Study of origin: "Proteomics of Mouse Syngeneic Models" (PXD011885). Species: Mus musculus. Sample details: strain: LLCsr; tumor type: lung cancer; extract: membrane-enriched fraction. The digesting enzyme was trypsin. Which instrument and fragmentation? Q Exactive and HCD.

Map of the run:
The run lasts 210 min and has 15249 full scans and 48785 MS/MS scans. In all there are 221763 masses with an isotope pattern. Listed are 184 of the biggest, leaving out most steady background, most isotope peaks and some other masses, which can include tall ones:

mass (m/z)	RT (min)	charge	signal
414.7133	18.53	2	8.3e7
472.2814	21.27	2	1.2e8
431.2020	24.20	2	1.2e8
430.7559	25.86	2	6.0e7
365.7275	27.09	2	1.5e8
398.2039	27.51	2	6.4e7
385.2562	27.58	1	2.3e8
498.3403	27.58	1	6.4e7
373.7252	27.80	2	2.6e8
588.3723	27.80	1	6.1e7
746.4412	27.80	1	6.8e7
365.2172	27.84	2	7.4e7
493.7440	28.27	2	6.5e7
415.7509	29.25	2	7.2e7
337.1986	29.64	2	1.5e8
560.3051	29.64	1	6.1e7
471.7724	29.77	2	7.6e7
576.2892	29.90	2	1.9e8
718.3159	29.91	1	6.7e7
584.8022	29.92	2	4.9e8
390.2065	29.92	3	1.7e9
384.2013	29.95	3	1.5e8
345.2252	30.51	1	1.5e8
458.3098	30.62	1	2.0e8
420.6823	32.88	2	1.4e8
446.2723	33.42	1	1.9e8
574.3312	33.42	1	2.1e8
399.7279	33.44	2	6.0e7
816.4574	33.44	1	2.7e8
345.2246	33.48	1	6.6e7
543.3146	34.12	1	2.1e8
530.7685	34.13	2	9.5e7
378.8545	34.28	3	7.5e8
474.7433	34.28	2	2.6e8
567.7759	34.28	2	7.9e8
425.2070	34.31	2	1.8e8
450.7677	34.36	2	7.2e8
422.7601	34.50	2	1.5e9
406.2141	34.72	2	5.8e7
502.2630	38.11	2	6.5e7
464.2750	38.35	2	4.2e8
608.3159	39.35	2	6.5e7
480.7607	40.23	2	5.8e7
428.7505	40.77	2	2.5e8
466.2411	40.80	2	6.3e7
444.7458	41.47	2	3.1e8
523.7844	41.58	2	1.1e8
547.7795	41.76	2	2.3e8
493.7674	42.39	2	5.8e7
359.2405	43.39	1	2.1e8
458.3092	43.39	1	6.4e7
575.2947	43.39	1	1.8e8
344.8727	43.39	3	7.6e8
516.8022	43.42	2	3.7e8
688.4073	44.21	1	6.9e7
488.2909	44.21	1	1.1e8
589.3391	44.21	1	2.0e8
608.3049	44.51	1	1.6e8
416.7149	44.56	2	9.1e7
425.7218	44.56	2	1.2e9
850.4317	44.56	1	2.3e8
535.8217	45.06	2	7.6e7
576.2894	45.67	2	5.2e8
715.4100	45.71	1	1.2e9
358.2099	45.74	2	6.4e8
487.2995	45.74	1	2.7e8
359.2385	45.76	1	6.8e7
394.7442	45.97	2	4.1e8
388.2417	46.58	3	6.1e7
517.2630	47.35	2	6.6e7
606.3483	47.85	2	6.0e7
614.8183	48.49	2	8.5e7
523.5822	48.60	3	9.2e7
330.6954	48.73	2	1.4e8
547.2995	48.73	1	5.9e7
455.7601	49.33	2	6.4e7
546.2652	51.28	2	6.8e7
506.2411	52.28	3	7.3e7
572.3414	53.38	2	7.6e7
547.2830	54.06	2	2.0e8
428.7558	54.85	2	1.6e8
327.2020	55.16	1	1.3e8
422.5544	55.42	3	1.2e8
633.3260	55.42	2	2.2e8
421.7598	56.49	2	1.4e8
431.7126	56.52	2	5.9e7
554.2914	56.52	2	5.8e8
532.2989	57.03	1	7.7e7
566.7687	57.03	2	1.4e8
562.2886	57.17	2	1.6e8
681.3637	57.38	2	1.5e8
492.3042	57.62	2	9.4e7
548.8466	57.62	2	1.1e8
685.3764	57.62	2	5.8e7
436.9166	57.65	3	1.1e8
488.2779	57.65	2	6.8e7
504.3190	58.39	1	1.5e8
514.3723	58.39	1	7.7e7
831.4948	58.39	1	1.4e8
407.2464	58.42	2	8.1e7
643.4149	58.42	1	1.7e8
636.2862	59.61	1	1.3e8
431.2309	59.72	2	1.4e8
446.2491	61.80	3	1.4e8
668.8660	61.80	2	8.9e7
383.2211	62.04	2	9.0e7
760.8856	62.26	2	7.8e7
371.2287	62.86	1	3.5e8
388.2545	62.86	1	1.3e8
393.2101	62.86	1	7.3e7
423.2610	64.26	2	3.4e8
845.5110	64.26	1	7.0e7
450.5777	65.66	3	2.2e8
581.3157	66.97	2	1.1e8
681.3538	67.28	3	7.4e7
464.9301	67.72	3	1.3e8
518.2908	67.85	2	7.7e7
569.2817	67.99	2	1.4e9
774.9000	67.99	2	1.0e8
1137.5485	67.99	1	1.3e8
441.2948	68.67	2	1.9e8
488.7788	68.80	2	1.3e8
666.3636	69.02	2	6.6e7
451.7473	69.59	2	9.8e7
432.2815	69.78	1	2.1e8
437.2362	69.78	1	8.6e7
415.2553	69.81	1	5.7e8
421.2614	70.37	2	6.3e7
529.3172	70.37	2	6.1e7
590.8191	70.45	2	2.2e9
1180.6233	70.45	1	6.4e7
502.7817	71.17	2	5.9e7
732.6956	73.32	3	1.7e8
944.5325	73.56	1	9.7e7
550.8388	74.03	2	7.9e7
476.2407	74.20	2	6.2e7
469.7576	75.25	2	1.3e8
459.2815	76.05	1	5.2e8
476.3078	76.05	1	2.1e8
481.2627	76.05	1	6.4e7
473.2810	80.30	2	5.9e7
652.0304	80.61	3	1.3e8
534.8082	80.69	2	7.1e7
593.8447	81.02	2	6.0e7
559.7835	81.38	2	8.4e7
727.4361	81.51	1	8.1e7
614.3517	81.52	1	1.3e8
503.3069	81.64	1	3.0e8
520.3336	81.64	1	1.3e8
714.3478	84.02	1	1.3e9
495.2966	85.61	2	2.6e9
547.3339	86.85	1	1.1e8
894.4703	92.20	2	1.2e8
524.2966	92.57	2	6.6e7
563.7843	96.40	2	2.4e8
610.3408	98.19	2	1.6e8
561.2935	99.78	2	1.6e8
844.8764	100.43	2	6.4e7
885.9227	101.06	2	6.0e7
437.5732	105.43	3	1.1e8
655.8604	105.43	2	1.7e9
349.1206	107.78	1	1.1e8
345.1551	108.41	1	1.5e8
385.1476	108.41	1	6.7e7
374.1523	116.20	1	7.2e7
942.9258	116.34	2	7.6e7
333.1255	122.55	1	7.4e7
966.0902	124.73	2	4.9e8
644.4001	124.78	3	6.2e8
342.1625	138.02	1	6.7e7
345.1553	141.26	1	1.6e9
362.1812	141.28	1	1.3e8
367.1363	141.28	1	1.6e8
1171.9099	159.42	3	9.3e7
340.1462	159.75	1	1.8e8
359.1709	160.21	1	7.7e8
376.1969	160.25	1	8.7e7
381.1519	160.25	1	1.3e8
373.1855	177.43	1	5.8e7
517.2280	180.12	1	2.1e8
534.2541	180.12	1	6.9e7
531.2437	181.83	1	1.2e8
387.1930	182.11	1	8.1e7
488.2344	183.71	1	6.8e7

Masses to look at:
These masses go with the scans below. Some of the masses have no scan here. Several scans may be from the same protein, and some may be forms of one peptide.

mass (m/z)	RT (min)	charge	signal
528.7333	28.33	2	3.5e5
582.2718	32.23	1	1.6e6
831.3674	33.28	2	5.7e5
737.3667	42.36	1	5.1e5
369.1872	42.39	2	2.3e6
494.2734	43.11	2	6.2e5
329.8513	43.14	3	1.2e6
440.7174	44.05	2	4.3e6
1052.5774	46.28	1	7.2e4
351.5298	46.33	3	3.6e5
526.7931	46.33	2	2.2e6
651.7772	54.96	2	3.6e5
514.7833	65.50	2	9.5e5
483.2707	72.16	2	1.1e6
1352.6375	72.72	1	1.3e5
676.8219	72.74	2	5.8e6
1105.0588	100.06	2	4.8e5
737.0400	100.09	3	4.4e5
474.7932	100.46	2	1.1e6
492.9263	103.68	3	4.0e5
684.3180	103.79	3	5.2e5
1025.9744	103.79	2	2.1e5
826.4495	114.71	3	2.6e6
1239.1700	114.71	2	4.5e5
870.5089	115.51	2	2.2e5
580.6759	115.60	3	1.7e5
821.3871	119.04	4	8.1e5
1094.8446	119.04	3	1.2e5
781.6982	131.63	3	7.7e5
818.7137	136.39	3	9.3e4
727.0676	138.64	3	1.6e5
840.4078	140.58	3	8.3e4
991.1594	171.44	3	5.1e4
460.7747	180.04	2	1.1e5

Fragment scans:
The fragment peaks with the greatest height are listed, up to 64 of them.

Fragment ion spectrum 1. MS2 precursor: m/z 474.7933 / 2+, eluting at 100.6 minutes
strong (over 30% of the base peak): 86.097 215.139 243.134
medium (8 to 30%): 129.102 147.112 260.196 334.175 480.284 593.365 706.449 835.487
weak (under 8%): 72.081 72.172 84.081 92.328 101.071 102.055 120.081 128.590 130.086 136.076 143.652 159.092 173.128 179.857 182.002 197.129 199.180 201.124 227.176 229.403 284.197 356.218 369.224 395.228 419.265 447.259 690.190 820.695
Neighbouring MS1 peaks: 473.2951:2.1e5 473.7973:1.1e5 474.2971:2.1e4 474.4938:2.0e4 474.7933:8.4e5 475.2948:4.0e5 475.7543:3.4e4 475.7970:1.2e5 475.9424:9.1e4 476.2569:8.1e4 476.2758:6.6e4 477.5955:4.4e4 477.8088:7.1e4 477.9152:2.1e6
Marked peaks: 84.081 is K-17 immonium, 86.097 is L/I immonium, 102.055 is a1, 129.102 is y1-18, 130.086 is y1-17, 136.076 is Y immonium, 147.112 is y1, 199.180 is internal LI-28, 215.139 is a2, 227.176 is internal LI, 243.134 is b2, 260.196 is y2, 284.197 is internal LIG, 447.259 is internal YLIG, 706.449 is y6
Candidates:
* ELYLIGIK, toss-up
* ELLYIGIK, long shot
The peaks leave doubt about the order of one residue pair.
Source protein: Phosphatidylinositol polyphosphate 5-phosphatase type IV (Inpp5e, Q9JII1), if the peptide is right

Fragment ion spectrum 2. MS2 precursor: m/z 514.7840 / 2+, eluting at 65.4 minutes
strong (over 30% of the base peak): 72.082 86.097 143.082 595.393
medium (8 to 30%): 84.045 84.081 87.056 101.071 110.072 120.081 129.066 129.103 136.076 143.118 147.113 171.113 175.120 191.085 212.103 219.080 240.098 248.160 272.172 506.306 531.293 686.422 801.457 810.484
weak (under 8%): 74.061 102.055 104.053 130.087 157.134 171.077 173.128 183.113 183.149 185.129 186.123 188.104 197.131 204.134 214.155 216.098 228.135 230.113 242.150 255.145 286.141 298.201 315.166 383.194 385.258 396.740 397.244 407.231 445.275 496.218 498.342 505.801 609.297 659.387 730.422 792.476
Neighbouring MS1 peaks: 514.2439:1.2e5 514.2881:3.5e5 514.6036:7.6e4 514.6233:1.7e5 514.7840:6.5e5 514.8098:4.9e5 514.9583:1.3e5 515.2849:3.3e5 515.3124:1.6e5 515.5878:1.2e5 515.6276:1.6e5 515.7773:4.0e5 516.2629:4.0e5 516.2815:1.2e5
Marked peaks: 74.061 is T immonium, 86.097 is L/I immonium, 87.056 is N immonium, 104.053 is M immonium, 175.120 is y1, 191.085 is a2, 219.080 is b2, 255.145 is y2-17, 272.172 is y2, 298.201 is y5^2, 385.258 is y3, 396.740 is y7-18^2, 498.342 is y4, 595.393 is y5, 792.476 is y7-18, 810.484 is y7
Candidates:
* SMNTPILPR, near certain
Source protein: Neutral cholesterol ester hydrolase 1 (Nceh1, Q8BLF1)

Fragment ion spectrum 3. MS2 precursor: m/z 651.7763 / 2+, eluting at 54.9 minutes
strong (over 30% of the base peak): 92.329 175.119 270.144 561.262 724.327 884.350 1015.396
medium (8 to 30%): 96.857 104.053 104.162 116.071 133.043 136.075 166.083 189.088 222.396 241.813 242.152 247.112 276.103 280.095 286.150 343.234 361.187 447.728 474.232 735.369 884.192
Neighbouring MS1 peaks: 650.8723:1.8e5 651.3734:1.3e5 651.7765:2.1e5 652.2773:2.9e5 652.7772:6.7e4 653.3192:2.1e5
Marked peaks: 104.053 is M immonium, 133.043 is C(cam) immonium, 136.075 is Y immonium, 175.119 is y1, 189.088 is b2, 270.144 is b3-18, 474.232 is y4, 561.262 is y5, 724.327 is y6, 884.350 is y7, 1015.396 is y8
Candidates:
* STVMC(cam)YSPSDR, near certain
Source protein: Ankyrin repeat and LEM domain-containing protein 2 (Ankle2, Q6P1H6)

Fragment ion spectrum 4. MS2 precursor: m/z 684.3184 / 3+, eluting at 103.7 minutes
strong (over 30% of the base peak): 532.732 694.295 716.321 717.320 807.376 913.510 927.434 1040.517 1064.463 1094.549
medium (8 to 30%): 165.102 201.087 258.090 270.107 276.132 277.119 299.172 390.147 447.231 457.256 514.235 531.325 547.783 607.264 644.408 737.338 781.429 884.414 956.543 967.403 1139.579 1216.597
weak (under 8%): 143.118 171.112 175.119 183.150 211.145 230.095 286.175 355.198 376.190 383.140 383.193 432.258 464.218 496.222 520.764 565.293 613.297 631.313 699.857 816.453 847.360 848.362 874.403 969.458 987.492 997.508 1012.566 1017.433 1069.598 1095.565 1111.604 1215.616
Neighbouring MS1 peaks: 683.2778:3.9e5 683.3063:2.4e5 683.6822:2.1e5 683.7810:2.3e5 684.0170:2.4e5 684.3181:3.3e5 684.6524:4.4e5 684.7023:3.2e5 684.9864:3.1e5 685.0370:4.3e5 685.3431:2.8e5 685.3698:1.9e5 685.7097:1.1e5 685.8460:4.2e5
Marked peaks: 175.119 is y1, 201.087 is b2, 376.190 is y3, 447.231 is y4, 514.235 is b5-18, 532.732 is y9^2, 607.264 is y5, 613.297 is b6-18, 631.313 is b6, 694.295 is y6, 807.376 is y7, 874.403 is b8, 967.403 is y8, 969.458 is b9-18, 987.492 is b9, 1064.463 is y9
Candidates:
* EAMSLVENLPC(cam)ISC(cam)ASNR, near certain
Source protein: Plexin-B2 (Plxnb2, B2RXS4)
Another precursor seems to contribute: WRPVASDDIVPGDIVSIGR (3+), giving 432.258 is y4, 531.325 is y5, 644.408 is y6, 816.453 is y8, 913.510 is y9, 927.434 is b8, 1040.517 is b9, 1139.579 is b10

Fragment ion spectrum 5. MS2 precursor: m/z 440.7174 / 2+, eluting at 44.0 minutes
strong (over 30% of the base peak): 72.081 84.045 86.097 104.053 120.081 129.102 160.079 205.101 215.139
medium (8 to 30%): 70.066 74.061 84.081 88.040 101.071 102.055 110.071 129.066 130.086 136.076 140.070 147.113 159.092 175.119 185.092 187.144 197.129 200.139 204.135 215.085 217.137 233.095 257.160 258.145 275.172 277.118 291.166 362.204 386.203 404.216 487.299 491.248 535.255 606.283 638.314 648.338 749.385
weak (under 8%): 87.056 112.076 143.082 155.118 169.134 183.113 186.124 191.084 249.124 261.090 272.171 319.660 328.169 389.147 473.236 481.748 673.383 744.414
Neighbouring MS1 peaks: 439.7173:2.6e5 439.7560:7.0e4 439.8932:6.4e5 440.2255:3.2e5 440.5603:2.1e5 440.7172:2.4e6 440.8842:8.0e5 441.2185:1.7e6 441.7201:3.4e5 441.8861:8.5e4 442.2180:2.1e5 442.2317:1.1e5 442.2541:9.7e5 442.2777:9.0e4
Marked peaks: 74.061 is T immonium, 84.045 is E-18 immonium, 84.081 is K-17 immonium, 86.097 is L/I immonium, 101.071 is Q immonium, 102.055 is E immonium, 104.053 is M immonium, 129.102 is y1-18, 130.086 is y1-17, 147.113 is y1, 205.101 is a2, 215.085 is b2-18, 233.095 is b2, 257.160 is y2-18, 258.145 is y2-17, 275.172 is y2, 328.169 is b3-18, 386.203 is y3-18, 389.147 is internal MEQ, 404.216 is y3, 535.255 is y4, 648.338 is y5, 749.385 is y6
Candidates:
* MTIMEQK, near certain
Source protein: ATP-binding cassette sub-family D member 3 (Abcd3, P55096)

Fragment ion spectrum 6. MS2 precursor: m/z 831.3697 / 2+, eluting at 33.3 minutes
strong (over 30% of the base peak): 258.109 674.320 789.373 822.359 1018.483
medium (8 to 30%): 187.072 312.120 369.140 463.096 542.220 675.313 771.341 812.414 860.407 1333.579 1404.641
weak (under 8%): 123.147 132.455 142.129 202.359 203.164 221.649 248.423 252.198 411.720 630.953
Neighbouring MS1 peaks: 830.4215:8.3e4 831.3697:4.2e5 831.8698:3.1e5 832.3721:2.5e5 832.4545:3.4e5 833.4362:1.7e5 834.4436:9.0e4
Marked peaks: 187.072 is internal GE, 258.109 is b2, 312.120 is b3-17, 369.140 is b4-17, 542.220 is internal PSANGD, 674.320 is y7-18, 789.373 is y8, 822.359 is parent-18^2, 860.407 is y9, 1018.483 is y11, 1333.579 is y14, 1404.641 is y15
Candidates:
* QEAGEEGTAPSANGDTK, very likely
Source protein: High mobility group nucleosome-binding domain-containing protein 3 (Hmgn3, Q9DCB1)

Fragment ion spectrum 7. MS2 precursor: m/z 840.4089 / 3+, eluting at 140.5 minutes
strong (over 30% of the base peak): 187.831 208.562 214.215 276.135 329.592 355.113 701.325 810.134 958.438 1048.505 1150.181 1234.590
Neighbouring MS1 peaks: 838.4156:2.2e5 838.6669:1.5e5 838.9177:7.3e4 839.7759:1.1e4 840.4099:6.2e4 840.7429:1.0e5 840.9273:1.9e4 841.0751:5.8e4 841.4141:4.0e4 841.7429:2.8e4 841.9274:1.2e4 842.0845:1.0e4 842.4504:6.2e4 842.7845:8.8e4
Marked peaks: 276.135 is b3, 701.325 is y5, 1048.505 is y8, 1234.590 is y10
Candidates:
* AGFVLDEGLANPTDAFTVFYSER, toss-up
Source protein: N-acyl-aliphatic-L-amino acid amidohydrolase (Acy1, A0A0R4J050), if the peptide is right

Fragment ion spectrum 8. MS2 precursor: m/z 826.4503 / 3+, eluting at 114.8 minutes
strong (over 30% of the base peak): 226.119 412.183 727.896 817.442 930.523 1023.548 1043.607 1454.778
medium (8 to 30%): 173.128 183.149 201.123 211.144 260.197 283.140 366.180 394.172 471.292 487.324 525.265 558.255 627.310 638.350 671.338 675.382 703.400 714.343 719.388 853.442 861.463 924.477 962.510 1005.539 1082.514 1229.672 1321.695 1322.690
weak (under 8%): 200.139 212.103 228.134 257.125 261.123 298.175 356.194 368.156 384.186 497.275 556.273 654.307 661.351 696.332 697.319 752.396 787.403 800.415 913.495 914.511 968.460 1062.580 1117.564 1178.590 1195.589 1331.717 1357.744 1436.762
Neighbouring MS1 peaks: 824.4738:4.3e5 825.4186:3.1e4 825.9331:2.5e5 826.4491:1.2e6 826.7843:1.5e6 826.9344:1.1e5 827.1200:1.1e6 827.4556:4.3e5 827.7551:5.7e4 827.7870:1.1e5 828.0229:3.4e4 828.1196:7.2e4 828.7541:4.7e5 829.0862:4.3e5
Marked peaks: 183.149 is internal PL-28, 200.139 is internal IN-28, 211.144 is internal PL, 226.119 is internal PGA, 228.134 is internal IN, 257.125 is internal GAQ, 260.197 is y2, 283.140 is internal PGAG, 298.175 is internal SPL, 384.186 is internal QASP, 412.183 is internal PGAGE, 487.324 is y4, 525.265 is internal PGAGEI, 556.273 is b6, 627.310 is b7, 696.332 is b8-18, 697.319 is b8-17, 703.400 is y6, 714.343 is b8, 719.388 is y14-17^2, 727.896 is y14^2, 800.415 is y7-17, 817.442 is y7, 913.495 is y8-17, 924.477 is b10, 930.523 is y8, 1005.539 is b11-18, 1023.548 is b11, 1043.607 is y9, 1229.672 is y11, 1357.744 is y13, 1436.762 is y14-18, 1454.778 is y14
Candidates:
* GIEGAQASPLVPGAGEIINTDNIIK, near certain
Source protein: ATP-binding cassette sub-family D member 3 (Abcd3, P55096)
Another precursor seems to contribute: TVEPYVTWGFPNLK (2+), giving 201.123 is b2, 471.292 is y4, 675.382 is y6, 861.463 is y7, 962.510 is y8, 1321.695 is y11

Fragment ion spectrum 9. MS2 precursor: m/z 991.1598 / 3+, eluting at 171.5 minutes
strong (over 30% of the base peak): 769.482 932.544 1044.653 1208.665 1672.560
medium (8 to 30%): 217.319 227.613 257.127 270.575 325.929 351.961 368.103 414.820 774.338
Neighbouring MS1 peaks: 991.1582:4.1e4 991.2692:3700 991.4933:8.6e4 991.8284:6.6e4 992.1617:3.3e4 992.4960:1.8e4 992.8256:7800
Marked peaks: 769.482 is y7, 774.338 is b7, 932.544 is y8, 1208.665 is y10
Candidates:
* EMAAELEELYGDIDALEFYPGLLLEK, toss-up
Source protein: Prostaglandin G/H synthase 1 (Ptgs1, P22437), if the peptide is right

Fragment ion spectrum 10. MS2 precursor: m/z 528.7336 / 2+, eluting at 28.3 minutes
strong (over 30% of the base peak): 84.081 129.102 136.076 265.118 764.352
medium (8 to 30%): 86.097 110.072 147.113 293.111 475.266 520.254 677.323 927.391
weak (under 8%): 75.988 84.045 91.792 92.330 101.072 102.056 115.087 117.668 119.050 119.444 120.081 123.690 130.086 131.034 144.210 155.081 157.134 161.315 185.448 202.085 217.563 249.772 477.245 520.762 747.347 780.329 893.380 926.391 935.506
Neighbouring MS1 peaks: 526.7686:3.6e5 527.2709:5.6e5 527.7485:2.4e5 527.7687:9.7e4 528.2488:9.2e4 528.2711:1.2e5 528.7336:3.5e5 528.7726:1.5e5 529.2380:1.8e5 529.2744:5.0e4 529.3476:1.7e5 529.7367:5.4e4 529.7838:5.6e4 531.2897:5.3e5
Marked peaks: 84.045 is E-18 immonium, 102.056 is E immonium, 136.076 is Y immonium, 265.118 is a2, 293.111 is b2, 475.266 is y4, 677.323 is y6, 764.352 is y7, 893.380 is y8
Candidates:
* YESSDVNSR, very likely
Source protein: ATP-binding cassette sub-family C member 5 (Abcc5, Q9R1X5)

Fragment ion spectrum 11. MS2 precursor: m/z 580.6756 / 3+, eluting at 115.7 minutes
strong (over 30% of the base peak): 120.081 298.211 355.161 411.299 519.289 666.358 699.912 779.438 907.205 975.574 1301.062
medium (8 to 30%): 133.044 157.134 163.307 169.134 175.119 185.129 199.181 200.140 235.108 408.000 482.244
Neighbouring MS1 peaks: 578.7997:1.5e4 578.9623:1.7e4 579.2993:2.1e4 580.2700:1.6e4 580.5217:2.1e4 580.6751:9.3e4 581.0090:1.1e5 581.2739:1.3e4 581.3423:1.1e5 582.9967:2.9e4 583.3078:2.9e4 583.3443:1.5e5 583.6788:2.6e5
Marked peaks: 120.081 is F immonium, 157.134 is a2, 175.119 is y1, 185.129 is b2, 235.108 is internal FS, 298.211 is b3, 355.161 is internal PQE, 411.299 is b4, 519.289 is y5, 666.358 is y6, 779.438 is y7, 975.574 is y9
Candidates:
* LAIIPQEPVLFSGTVR, near certain
Source protein: ATP-binding cassette sub-family C member 5 (Abcc5, Q9R1X5)

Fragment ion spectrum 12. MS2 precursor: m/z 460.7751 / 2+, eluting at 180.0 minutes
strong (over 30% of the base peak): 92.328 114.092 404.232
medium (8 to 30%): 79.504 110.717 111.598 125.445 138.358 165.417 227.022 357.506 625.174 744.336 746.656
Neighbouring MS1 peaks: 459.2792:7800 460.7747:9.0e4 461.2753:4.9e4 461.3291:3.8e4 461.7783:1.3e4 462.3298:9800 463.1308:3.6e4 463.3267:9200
Marked peaks: none
Candidates: unassigned

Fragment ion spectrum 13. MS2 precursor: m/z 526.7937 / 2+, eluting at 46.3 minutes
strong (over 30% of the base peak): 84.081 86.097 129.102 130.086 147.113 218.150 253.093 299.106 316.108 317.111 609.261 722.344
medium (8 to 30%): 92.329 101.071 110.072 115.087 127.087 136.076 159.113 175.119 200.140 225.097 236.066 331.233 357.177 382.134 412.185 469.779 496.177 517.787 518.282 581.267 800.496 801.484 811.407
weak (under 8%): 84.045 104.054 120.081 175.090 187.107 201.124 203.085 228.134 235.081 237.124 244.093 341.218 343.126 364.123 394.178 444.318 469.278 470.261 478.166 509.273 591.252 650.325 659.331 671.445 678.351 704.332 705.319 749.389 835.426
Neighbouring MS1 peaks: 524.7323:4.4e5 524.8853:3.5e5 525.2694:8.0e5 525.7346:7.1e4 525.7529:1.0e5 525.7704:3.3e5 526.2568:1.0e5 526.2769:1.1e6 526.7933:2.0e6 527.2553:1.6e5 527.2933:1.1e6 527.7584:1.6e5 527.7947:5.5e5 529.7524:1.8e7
Marked peaks: 84.045 is E-18 immonium, 84.081 is K-17 immonium, 86.097 is L/I immonium, 110.072 is H immonium, 129.102 is y1-18, 130.086 is y1-17, 147.113 is y1, 200.140 is y2-18, 201.124 is y2-17, 218.150 is y2, 225.097 is a2, 228.134 is internal NI, 235.081 is b2-18, 244.093 is internal EN, 253.093 is b2, 331.233 is y3, 341.218 is internal NII, 357.177 is internal ENI, 364.123 is b3-18, 382.134 is b3, 444.318 is y4, 469.278 is y8^2, 470.261 is internal ENII, 478.166 is b4-18, 496.177 is b4, 517.787 is parent-18^2, 518.282 is parent-17^2, 581.267 is a5, 591.252 is b5-18, 609.261 is b5, 671.445 is y6, 704.332 is b6-18, 705.319 is b6-17, 722.344 is b6, 835.426 is b7
Candidates:
* DHENIIIAK, near certain
Source protein: Protein disulfide-isomerase (P4hb, P09103)

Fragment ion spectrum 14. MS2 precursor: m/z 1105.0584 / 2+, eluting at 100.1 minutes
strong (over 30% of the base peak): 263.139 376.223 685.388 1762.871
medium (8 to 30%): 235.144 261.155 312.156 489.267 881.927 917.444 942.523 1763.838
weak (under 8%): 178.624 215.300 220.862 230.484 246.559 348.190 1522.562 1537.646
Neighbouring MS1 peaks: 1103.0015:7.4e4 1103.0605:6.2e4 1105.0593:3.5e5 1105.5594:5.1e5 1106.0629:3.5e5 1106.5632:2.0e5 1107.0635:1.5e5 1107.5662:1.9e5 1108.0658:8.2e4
Marked peaks: 235.144 is a2, 261.155 is y2, 263.139 is b2, 312.156 is internal PVD, 348.190 is internal YLA, 376.223 is b3, 489.267 is y4, 685.388 is y6, 881.927 is y17^2, 917.444 is y18^2, 942.523 is y9
Candidates:
* VYLAPDGTSAEYGSIPVDINK, very likely
Source protein: Plexin-B2 (Plxnb2, B2RXS4)

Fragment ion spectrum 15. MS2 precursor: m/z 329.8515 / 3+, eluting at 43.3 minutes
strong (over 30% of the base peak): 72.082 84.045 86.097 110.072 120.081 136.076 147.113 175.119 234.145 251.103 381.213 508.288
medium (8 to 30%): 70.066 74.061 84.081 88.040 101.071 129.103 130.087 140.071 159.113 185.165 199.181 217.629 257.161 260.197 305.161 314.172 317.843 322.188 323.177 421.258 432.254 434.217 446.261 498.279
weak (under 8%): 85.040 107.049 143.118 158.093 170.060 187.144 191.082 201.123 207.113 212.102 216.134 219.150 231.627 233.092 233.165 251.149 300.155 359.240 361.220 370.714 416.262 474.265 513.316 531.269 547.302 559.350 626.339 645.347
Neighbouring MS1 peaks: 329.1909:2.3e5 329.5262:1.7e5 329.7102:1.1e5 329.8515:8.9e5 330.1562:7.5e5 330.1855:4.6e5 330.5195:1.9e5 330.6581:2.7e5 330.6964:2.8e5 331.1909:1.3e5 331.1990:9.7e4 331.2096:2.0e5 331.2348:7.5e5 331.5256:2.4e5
Marked peaks: 72.082 is V immonium, 74.061 is T immonium, 84.045 is Q-17 immonium, 86.097 is L/I immonium, 101.071 is a1, 110.072 is H immonium, 120.081 is F immonium, 158.093 is y1-17, 175.119 is y1, 212.102 is b2-18, 231.627 is b4-18^2, 251.149 is internal IH, 305.161 is y2-17, 314.172 is y5-18^2, 322.188 is y2, 323.177 is y5^2, 370.714 is y6-18^2, 421.258 is y3, 508.288 is y4, 645.347 is y5
Candidates:
* QTIHSVFR, near certain
Source protein: ATP-binding cassette sub-family D member 3 (Abcd3, P55096)

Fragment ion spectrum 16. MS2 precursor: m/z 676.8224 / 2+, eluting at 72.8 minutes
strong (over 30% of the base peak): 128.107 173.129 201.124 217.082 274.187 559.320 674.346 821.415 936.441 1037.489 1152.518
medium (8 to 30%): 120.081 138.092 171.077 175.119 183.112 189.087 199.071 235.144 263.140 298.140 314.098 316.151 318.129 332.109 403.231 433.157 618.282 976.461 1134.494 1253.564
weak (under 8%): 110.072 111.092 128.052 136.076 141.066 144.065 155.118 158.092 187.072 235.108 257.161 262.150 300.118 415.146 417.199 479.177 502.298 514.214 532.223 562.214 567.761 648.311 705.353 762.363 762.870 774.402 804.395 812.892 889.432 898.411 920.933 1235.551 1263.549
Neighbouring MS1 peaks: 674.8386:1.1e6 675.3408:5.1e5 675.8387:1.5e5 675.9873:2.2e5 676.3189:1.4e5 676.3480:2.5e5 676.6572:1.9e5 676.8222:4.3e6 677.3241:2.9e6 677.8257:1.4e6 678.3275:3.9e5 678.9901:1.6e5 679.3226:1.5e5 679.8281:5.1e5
Marked peaks: 120.081 is F immonium, 158.092 is y1-17, 173.129 is a2, 175.119 is y1, 183.112 is b2-18, 189.087 is internal TD-28, 199.071 is internal TD-18, 201.124 is b2, 217.082 is internal TD, 257.161 is y2-17, 274.187 is y2, 298.140 is b3-18, 300.118 is internal TDT-18, 314.098 is internal DTD-18, 316.151 is b3, 318.129 is internal TDT, 332.109 is internal DTD, 403.231 is y3, 417.199 is b4, 433.157 is internal TDTD, 479.177 is internal DTDF, 502.298 is y4, 514.214 is b5-18, 532.223 is b5, 559.320 is y5, 567.761 is y10-18^2, 618.282 is y11-18^2, 674.346 is y6, 804.395 is y7-17, 821.415 is y7, 936.441 is y8, 1037.489 is y9, 1152.518 is y10, 1235.551 is y11-18, 1253.564 is y11
Candidates:
* VTDTDFDGVEVR, near certain
Source protein: Neutral cholesterol ester hydrolase 1 (Nceh1, Q8BLF1)

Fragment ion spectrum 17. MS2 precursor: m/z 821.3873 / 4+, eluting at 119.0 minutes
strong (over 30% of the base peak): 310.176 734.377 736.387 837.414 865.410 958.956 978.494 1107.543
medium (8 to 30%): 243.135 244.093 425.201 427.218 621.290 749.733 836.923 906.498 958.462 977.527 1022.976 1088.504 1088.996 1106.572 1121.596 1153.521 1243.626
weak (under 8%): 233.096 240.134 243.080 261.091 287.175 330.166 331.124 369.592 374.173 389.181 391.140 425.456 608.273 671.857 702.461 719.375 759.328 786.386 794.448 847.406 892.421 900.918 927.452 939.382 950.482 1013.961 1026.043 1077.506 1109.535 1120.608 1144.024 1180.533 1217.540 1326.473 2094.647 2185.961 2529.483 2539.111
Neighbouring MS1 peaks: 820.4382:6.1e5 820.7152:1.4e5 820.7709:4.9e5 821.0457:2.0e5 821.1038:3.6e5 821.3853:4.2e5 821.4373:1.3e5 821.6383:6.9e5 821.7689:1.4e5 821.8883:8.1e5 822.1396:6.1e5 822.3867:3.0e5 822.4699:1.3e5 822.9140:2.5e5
Marked peaks: 233.096 is internal EM-28, 240.134 is b2-18, 243.080 is internal EM-18, 243.135 is internal IE, 244.093 is internal DQ, 261.091 is internal EM, 310.176 is y2, 330.166 is internal TDL, 331.124 is internal TND, 374.173 is internal MIE, 425.201 is y3, 427.218 is internal PTLD, 621.290 is b5, 671.857 is y12^2, 719.375 is y6-17, 734.377 is b6, 736.387 is y6, 786.386 is y14^2, 836.923 is y15^2, 837.414 is a7, 847.406 is b7-18, 865.410 is b7, 892.421 is y16-17^2, 906.498 is y8, 958.462 is y17^2, 958.956 is y17^2 13C, 977.527 is y9, 978.494 is b8, 1013.961 is y18-18^2, 1022.976 is y18^2, 1088.504 is y19^2, 1088.996 is b18^2, 1106.572 is y10, 1107.543 is b9, 1144.024 is y20-18^2, 1153.521 is b19^2, 1217.540 is b21^2, 1243.626 is y11
Candidates:
* KEFTDLMIEMEDQTNDVHEAGIPTLDYK, near certain
Source protein: Plexin-B2 (Plxnb2, B2RXS4)

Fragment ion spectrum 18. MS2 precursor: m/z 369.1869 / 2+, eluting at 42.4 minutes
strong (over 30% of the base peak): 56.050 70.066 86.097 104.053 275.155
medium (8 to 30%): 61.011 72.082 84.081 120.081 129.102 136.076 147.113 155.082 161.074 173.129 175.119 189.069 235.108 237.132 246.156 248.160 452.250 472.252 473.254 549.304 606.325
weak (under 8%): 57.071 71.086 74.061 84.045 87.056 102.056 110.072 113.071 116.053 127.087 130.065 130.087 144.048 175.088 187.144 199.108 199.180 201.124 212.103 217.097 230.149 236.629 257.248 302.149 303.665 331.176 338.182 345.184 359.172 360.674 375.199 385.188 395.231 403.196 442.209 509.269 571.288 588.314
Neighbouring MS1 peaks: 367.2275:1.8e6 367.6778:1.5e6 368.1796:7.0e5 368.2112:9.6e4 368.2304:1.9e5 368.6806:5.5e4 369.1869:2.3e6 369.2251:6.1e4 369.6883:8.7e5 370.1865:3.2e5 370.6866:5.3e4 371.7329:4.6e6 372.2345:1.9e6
Marked peaks: 70.066 is P immonium, 74.061 is T immonium, 84.081 is K-17 immonium, 104.053 is M immonium, 120.081 is F immonium, 127.087 is internal GP-28, 129.102 is y1-18, 130.087 is y1-17, 147.113 is y1, 155.082 is internal GP, 161.074 is a2, 189.069 is b2, 212.103 is internal GPG, 230.149 is y2-18, 248.160 is y2, 275.155 is y5^2, 302.149 is internal PGF, 303.665 is y6^2, 359.172 is internal GPGF, 360.674 is parent-17^2, 395.231 is y3, 403.196 is internal PGFT, 452.250 is y4, 549.304 is y5, 588.314 is y6-18, 606.325 is y6
Candidates:
* MGPGFTK, near certain
Source protein: Prostaglandin G/H synthase 1 (Ptgs1, P22437)

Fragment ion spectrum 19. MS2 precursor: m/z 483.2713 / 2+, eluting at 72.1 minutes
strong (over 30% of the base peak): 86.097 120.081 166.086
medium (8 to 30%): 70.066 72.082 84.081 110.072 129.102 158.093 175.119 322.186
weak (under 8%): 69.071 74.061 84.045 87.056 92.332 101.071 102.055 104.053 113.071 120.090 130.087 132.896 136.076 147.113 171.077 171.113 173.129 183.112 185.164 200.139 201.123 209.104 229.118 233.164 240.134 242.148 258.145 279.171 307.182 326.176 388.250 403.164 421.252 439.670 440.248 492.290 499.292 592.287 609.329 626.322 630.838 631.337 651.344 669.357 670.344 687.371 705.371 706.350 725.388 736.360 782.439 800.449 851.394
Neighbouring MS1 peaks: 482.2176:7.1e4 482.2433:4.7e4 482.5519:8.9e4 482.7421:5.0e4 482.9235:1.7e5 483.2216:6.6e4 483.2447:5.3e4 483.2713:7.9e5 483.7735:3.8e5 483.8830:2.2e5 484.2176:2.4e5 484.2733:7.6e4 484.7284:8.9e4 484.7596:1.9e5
Marked peaks: 74.061 is T immonium, 84.045 is E-18 immonium, 84.081 is K-17 immonium, 86.097 is L/I immonium, 101.071 is Q immonium, 102.055 is E immonium, 120.081 is F immonium, 166.086 is y1, 173.129 is internal SI-28, 183.112 is internal SI-18, 201.123 is internal SI, 240.134 is b2-18, 242.148 is internal LQ, 258.145 is b2, 279.171 is y2, 499.292 is b4, 669.357 is b6-18, 670.344 is b6-17, 687.371 is b6, 782.439 is b7-18, 800.449 is b7
Candidates:
* KELQTSIF, very likely
Source protein: ER membrane protein complex subunit 3 (Emc3, Q99KI3)

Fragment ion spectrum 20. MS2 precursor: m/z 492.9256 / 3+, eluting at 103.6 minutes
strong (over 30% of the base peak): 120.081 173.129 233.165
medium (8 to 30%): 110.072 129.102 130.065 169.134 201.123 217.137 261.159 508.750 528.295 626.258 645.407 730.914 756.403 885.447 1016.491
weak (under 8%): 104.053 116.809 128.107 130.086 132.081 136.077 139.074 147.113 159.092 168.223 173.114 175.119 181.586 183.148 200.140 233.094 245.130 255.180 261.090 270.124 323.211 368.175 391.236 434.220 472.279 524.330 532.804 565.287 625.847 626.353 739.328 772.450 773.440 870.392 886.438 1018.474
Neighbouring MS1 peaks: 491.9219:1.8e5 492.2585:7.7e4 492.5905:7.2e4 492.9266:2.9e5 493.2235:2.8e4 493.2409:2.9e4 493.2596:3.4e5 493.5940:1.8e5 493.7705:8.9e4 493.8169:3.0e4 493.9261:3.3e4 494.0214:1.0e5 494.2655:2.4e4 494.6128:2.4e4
Marked peaks: 104.053 is M immonium, 110.072 is H immonium, 120.081 is F immonium, 129.102 is y1-18, 130.086 is y1-17, 147.113 is y1, 173.129 is a2, 201.123 is b2, 217.137 is internal LM-28, 233.094 is internal ME-28, 233.165 is internal LF-28, 245.130 is internal LM, 261.090 is internal ME, 261.159 is internal LF, 368.175 is internal VHM, 391.236 is y3, 434.220 is y7-18^2, 508.750 is y8^2, 528.295 is y4, 565.287 is y9^2, 756.403 is y6, 885.447 is y7, 1016.491 is y8
Candidates:
* SLFLMEEVHMIK, near certain
Source protein: ATP-binding cassette sub-family C member 5 (Abcc5, Q9R1X5)

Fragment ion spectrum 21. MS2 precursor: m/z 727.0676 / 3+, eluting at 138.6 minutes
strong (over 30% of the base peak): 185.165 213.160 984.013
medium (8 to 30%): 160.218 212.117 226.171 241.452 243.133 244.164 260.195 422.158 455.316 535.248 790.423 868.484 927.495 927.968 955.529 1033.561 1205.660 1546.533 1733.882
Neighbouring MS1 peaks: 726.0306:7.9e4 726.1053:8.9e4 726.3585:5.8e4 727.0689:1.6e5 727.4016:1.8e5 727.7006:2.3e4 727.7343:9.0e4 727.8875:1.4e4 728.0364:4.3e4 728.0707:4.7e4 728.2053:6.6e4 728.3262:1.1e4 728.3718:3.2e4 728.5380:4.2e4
Marked peaks: 185.165 is a2, 213.160 is b2, 243.133 is internal IE, 260.195 is y2, 868.484 is y7, 955.529 is y8, 984.013 is y16^2, 1033.561 is y17^2, 1205.660 is y10
Candidates:
* IVIEEYVQHLSGYFLQLK, very likely
Source protein: Prostaglandin G/H synthase 1 (Ptgs1, P22437)

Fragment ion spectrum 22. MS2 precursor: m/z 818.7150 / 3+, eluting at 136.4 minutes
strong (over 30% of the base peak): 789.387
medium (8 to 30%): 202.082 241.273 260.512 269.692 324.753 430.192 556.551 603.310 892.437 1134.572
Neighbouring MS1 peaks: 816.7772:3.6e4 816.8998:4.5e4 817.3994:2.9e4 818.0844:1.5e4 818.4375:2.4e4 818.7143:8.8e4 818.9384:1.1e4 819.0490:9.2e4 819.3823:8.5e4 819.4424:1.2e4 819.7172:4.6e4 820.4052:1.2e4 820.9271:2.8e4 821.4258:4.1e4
Marked peaks: 202.082 is b2, 430.192 is b4, 603.310 is y5, 789.387 is y6
Candidates:
* SNLDPFNQYTEDQIWDALER, toss-up
Source protein: ATP-binding cassette sub-family C member 5 (Abcc5, Q9R1X5), if the peptide is right

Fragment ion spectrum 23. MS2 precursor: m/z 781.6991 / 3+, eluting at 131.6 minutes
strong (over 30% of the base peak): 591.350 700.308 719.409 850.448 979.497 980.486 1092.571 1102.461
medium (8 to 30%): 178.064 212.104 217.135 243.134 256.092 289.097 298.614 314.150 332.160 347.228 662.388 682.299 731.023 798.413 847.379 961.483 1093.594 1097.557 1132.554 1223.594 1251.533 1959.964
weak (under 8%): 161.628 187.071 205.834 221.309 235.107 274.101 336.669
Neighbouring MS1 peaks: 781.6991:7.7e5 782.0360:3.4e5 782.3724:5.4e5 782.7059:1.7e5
Marked peaks: 187.071 is internal GE, 212.104 is internal PN, 235.107 is internal FS, 243.134 is internal IE, 256.092 is internal GES-18, 274.101 is internal GES, 289.097 is b2, 314.150 is internal PFS-18, 332.160 is internal PFS, 347.228 is y3, 591.350 is y5, 662.388 is y6, 682.299 is b6-18, 700.308 is b6, 719.409 is y7, 847.379 is b7, 850.448 is y8, 961.483 is y9-18, 979.497 is y9, 1092.571 is y10, 1102.461 is b10-18
Candidates:
* C(cam)QPNSIFGESMIEMGAPFSLK, near certain
Source protein: Prostaglandin G/H synthase 1 (Ptgs1, P22437)

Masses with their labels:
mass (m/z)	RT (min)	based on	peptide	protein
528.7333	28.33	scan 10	YESSDVNSR	Abcc5
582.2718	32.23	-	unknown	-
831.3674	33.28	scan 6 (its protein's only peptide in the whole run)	QEAGEEGTAPSANGDTK	Hmgn3 (rests on one peptide)
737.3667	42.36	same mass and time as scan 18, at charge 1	MGPGFTK	Ptgs1
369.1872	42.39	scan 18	MGPGFTK	Ptgs1
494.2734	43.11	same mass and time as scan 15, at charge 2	QTIHSVFR	Abcd3
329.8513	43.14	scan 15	QTIHSVFR	Abcd3
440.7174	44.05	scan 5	MTIMEQK	Abcd3
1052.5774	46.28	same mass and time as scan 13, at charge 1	DHENIIIAK	P4hb
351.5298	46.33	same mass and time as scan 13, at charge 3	DHENIIIAK	P4hb
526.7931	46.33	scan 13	DHENIIIAK	P4hb
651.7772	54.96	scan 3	STVMC(cam)YSPSDR	Ankle2
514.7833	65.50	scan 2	SMNTPILPR	Nceh1
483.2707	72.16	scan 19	KELQTSIF	Emc3
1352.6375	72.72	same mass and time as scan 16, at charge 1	VTDTDFDGVEVR	Nceh1
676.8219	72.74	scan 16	VTDTDFDGVEVR	Nceh1
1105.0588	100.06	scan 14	VYLAPDGTSAEYGSIPVDINK	Plxnb2
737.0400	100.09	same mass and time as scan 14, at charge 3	VYLAPDGTSAEYGSIPVDINK	Plxnb2
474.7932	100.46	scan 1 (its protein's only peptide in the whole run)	ELYLIGIK (uncertain)	Inpp5e, if the peptide is right (rests on one peptide)
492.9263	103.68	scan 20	SLFLMEEVHMIK	Abcc5
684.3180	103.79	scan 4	EAMSLVENLPC(cam)ISC(cam)ASNR	Plxnb2
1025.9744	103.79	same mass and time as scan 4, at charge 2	EAMSLVENLPC(cam)ISC(cam)ASNR	Plxnb2
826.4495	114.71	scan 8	GIEGAQASPLVPGAGEIINTDNIIK	Abcd3
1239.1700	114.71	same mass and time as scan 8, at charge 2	GIEGAQASPLVPGAGEIINTDNIIK	Abcd3
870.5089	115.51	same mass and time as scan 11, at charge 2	LAIIPQEPVLFSGTVR	Abcc5
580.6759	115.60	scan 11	LAIIPQEPVLFSGTVR	Abcc5
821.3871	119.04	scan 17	KEFTDLMIEMEDQTNDVHEAGIPTLDYK	Plxnb2
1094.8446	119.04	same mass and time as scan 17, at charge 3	KEFTDLMIEMEDQTNDVHEAGIPTLDYK	Plxnb2
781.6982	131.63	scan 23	C(cam)QPNSIFGESMIEMGAPFSLK	Ptgs1
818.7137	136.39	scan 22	SNLDPFNQYTEDQIWDALER (uncertain)	Abcc5, if the peptide is right
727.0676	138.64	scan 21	IVIEEYVQHLSGYFLQLK	Ptgs1
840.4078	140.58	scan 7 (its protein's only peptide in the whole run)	AGFVLDEGLANPTDAFTVFYSER (uncertain)	Acy1, if the peptide is right (rests on one peptide)
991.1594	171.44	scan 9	EMAAELEELYGDIDALEFYPGLLLEK (uncertain)	Ptgs1, if the peptide is right
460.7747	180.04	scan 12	unknown	-

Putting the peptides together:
- Scans 2 and 16: 2 peptides of Neutral cholesterol ester hydrolase 1 (Nceh1, Q8BLF1). These scans cover residues 82-93 and 237-245 of its 408 residues.
- Scans 4, 14 and 17: 3 peptides of Plexin-B2 (Plxnb2, B2RXS4). These scans cover residues 420-440, 619-636 and 1255-1282 of its 1842 residues.
- Scans 5, 8 and 15: 3 peptides of ATP-binding cassette sub-family D member 3 (Abcd3, P55096). These scans cover residues 254-260, 290-297 and 417-441 of its 659 residues.
- Scans 10, 11 and 20: 3 peptides of ATP-binding cassette sub-family C member 5 (Abcc5, Q9R1X5). These scans cover residues 139-147, 469-480 and 1269-1284 of its 1436 residues. Scan 22 may belong here too.
- Scans 18, 21 and 23: 3 peptides of Prostaglandin G/H synthase 1 (Ptgs1, P22437). These scans cover residues 218-224, 345-362 and 514-534 of its 602 residues. Scan 9 may belong here too.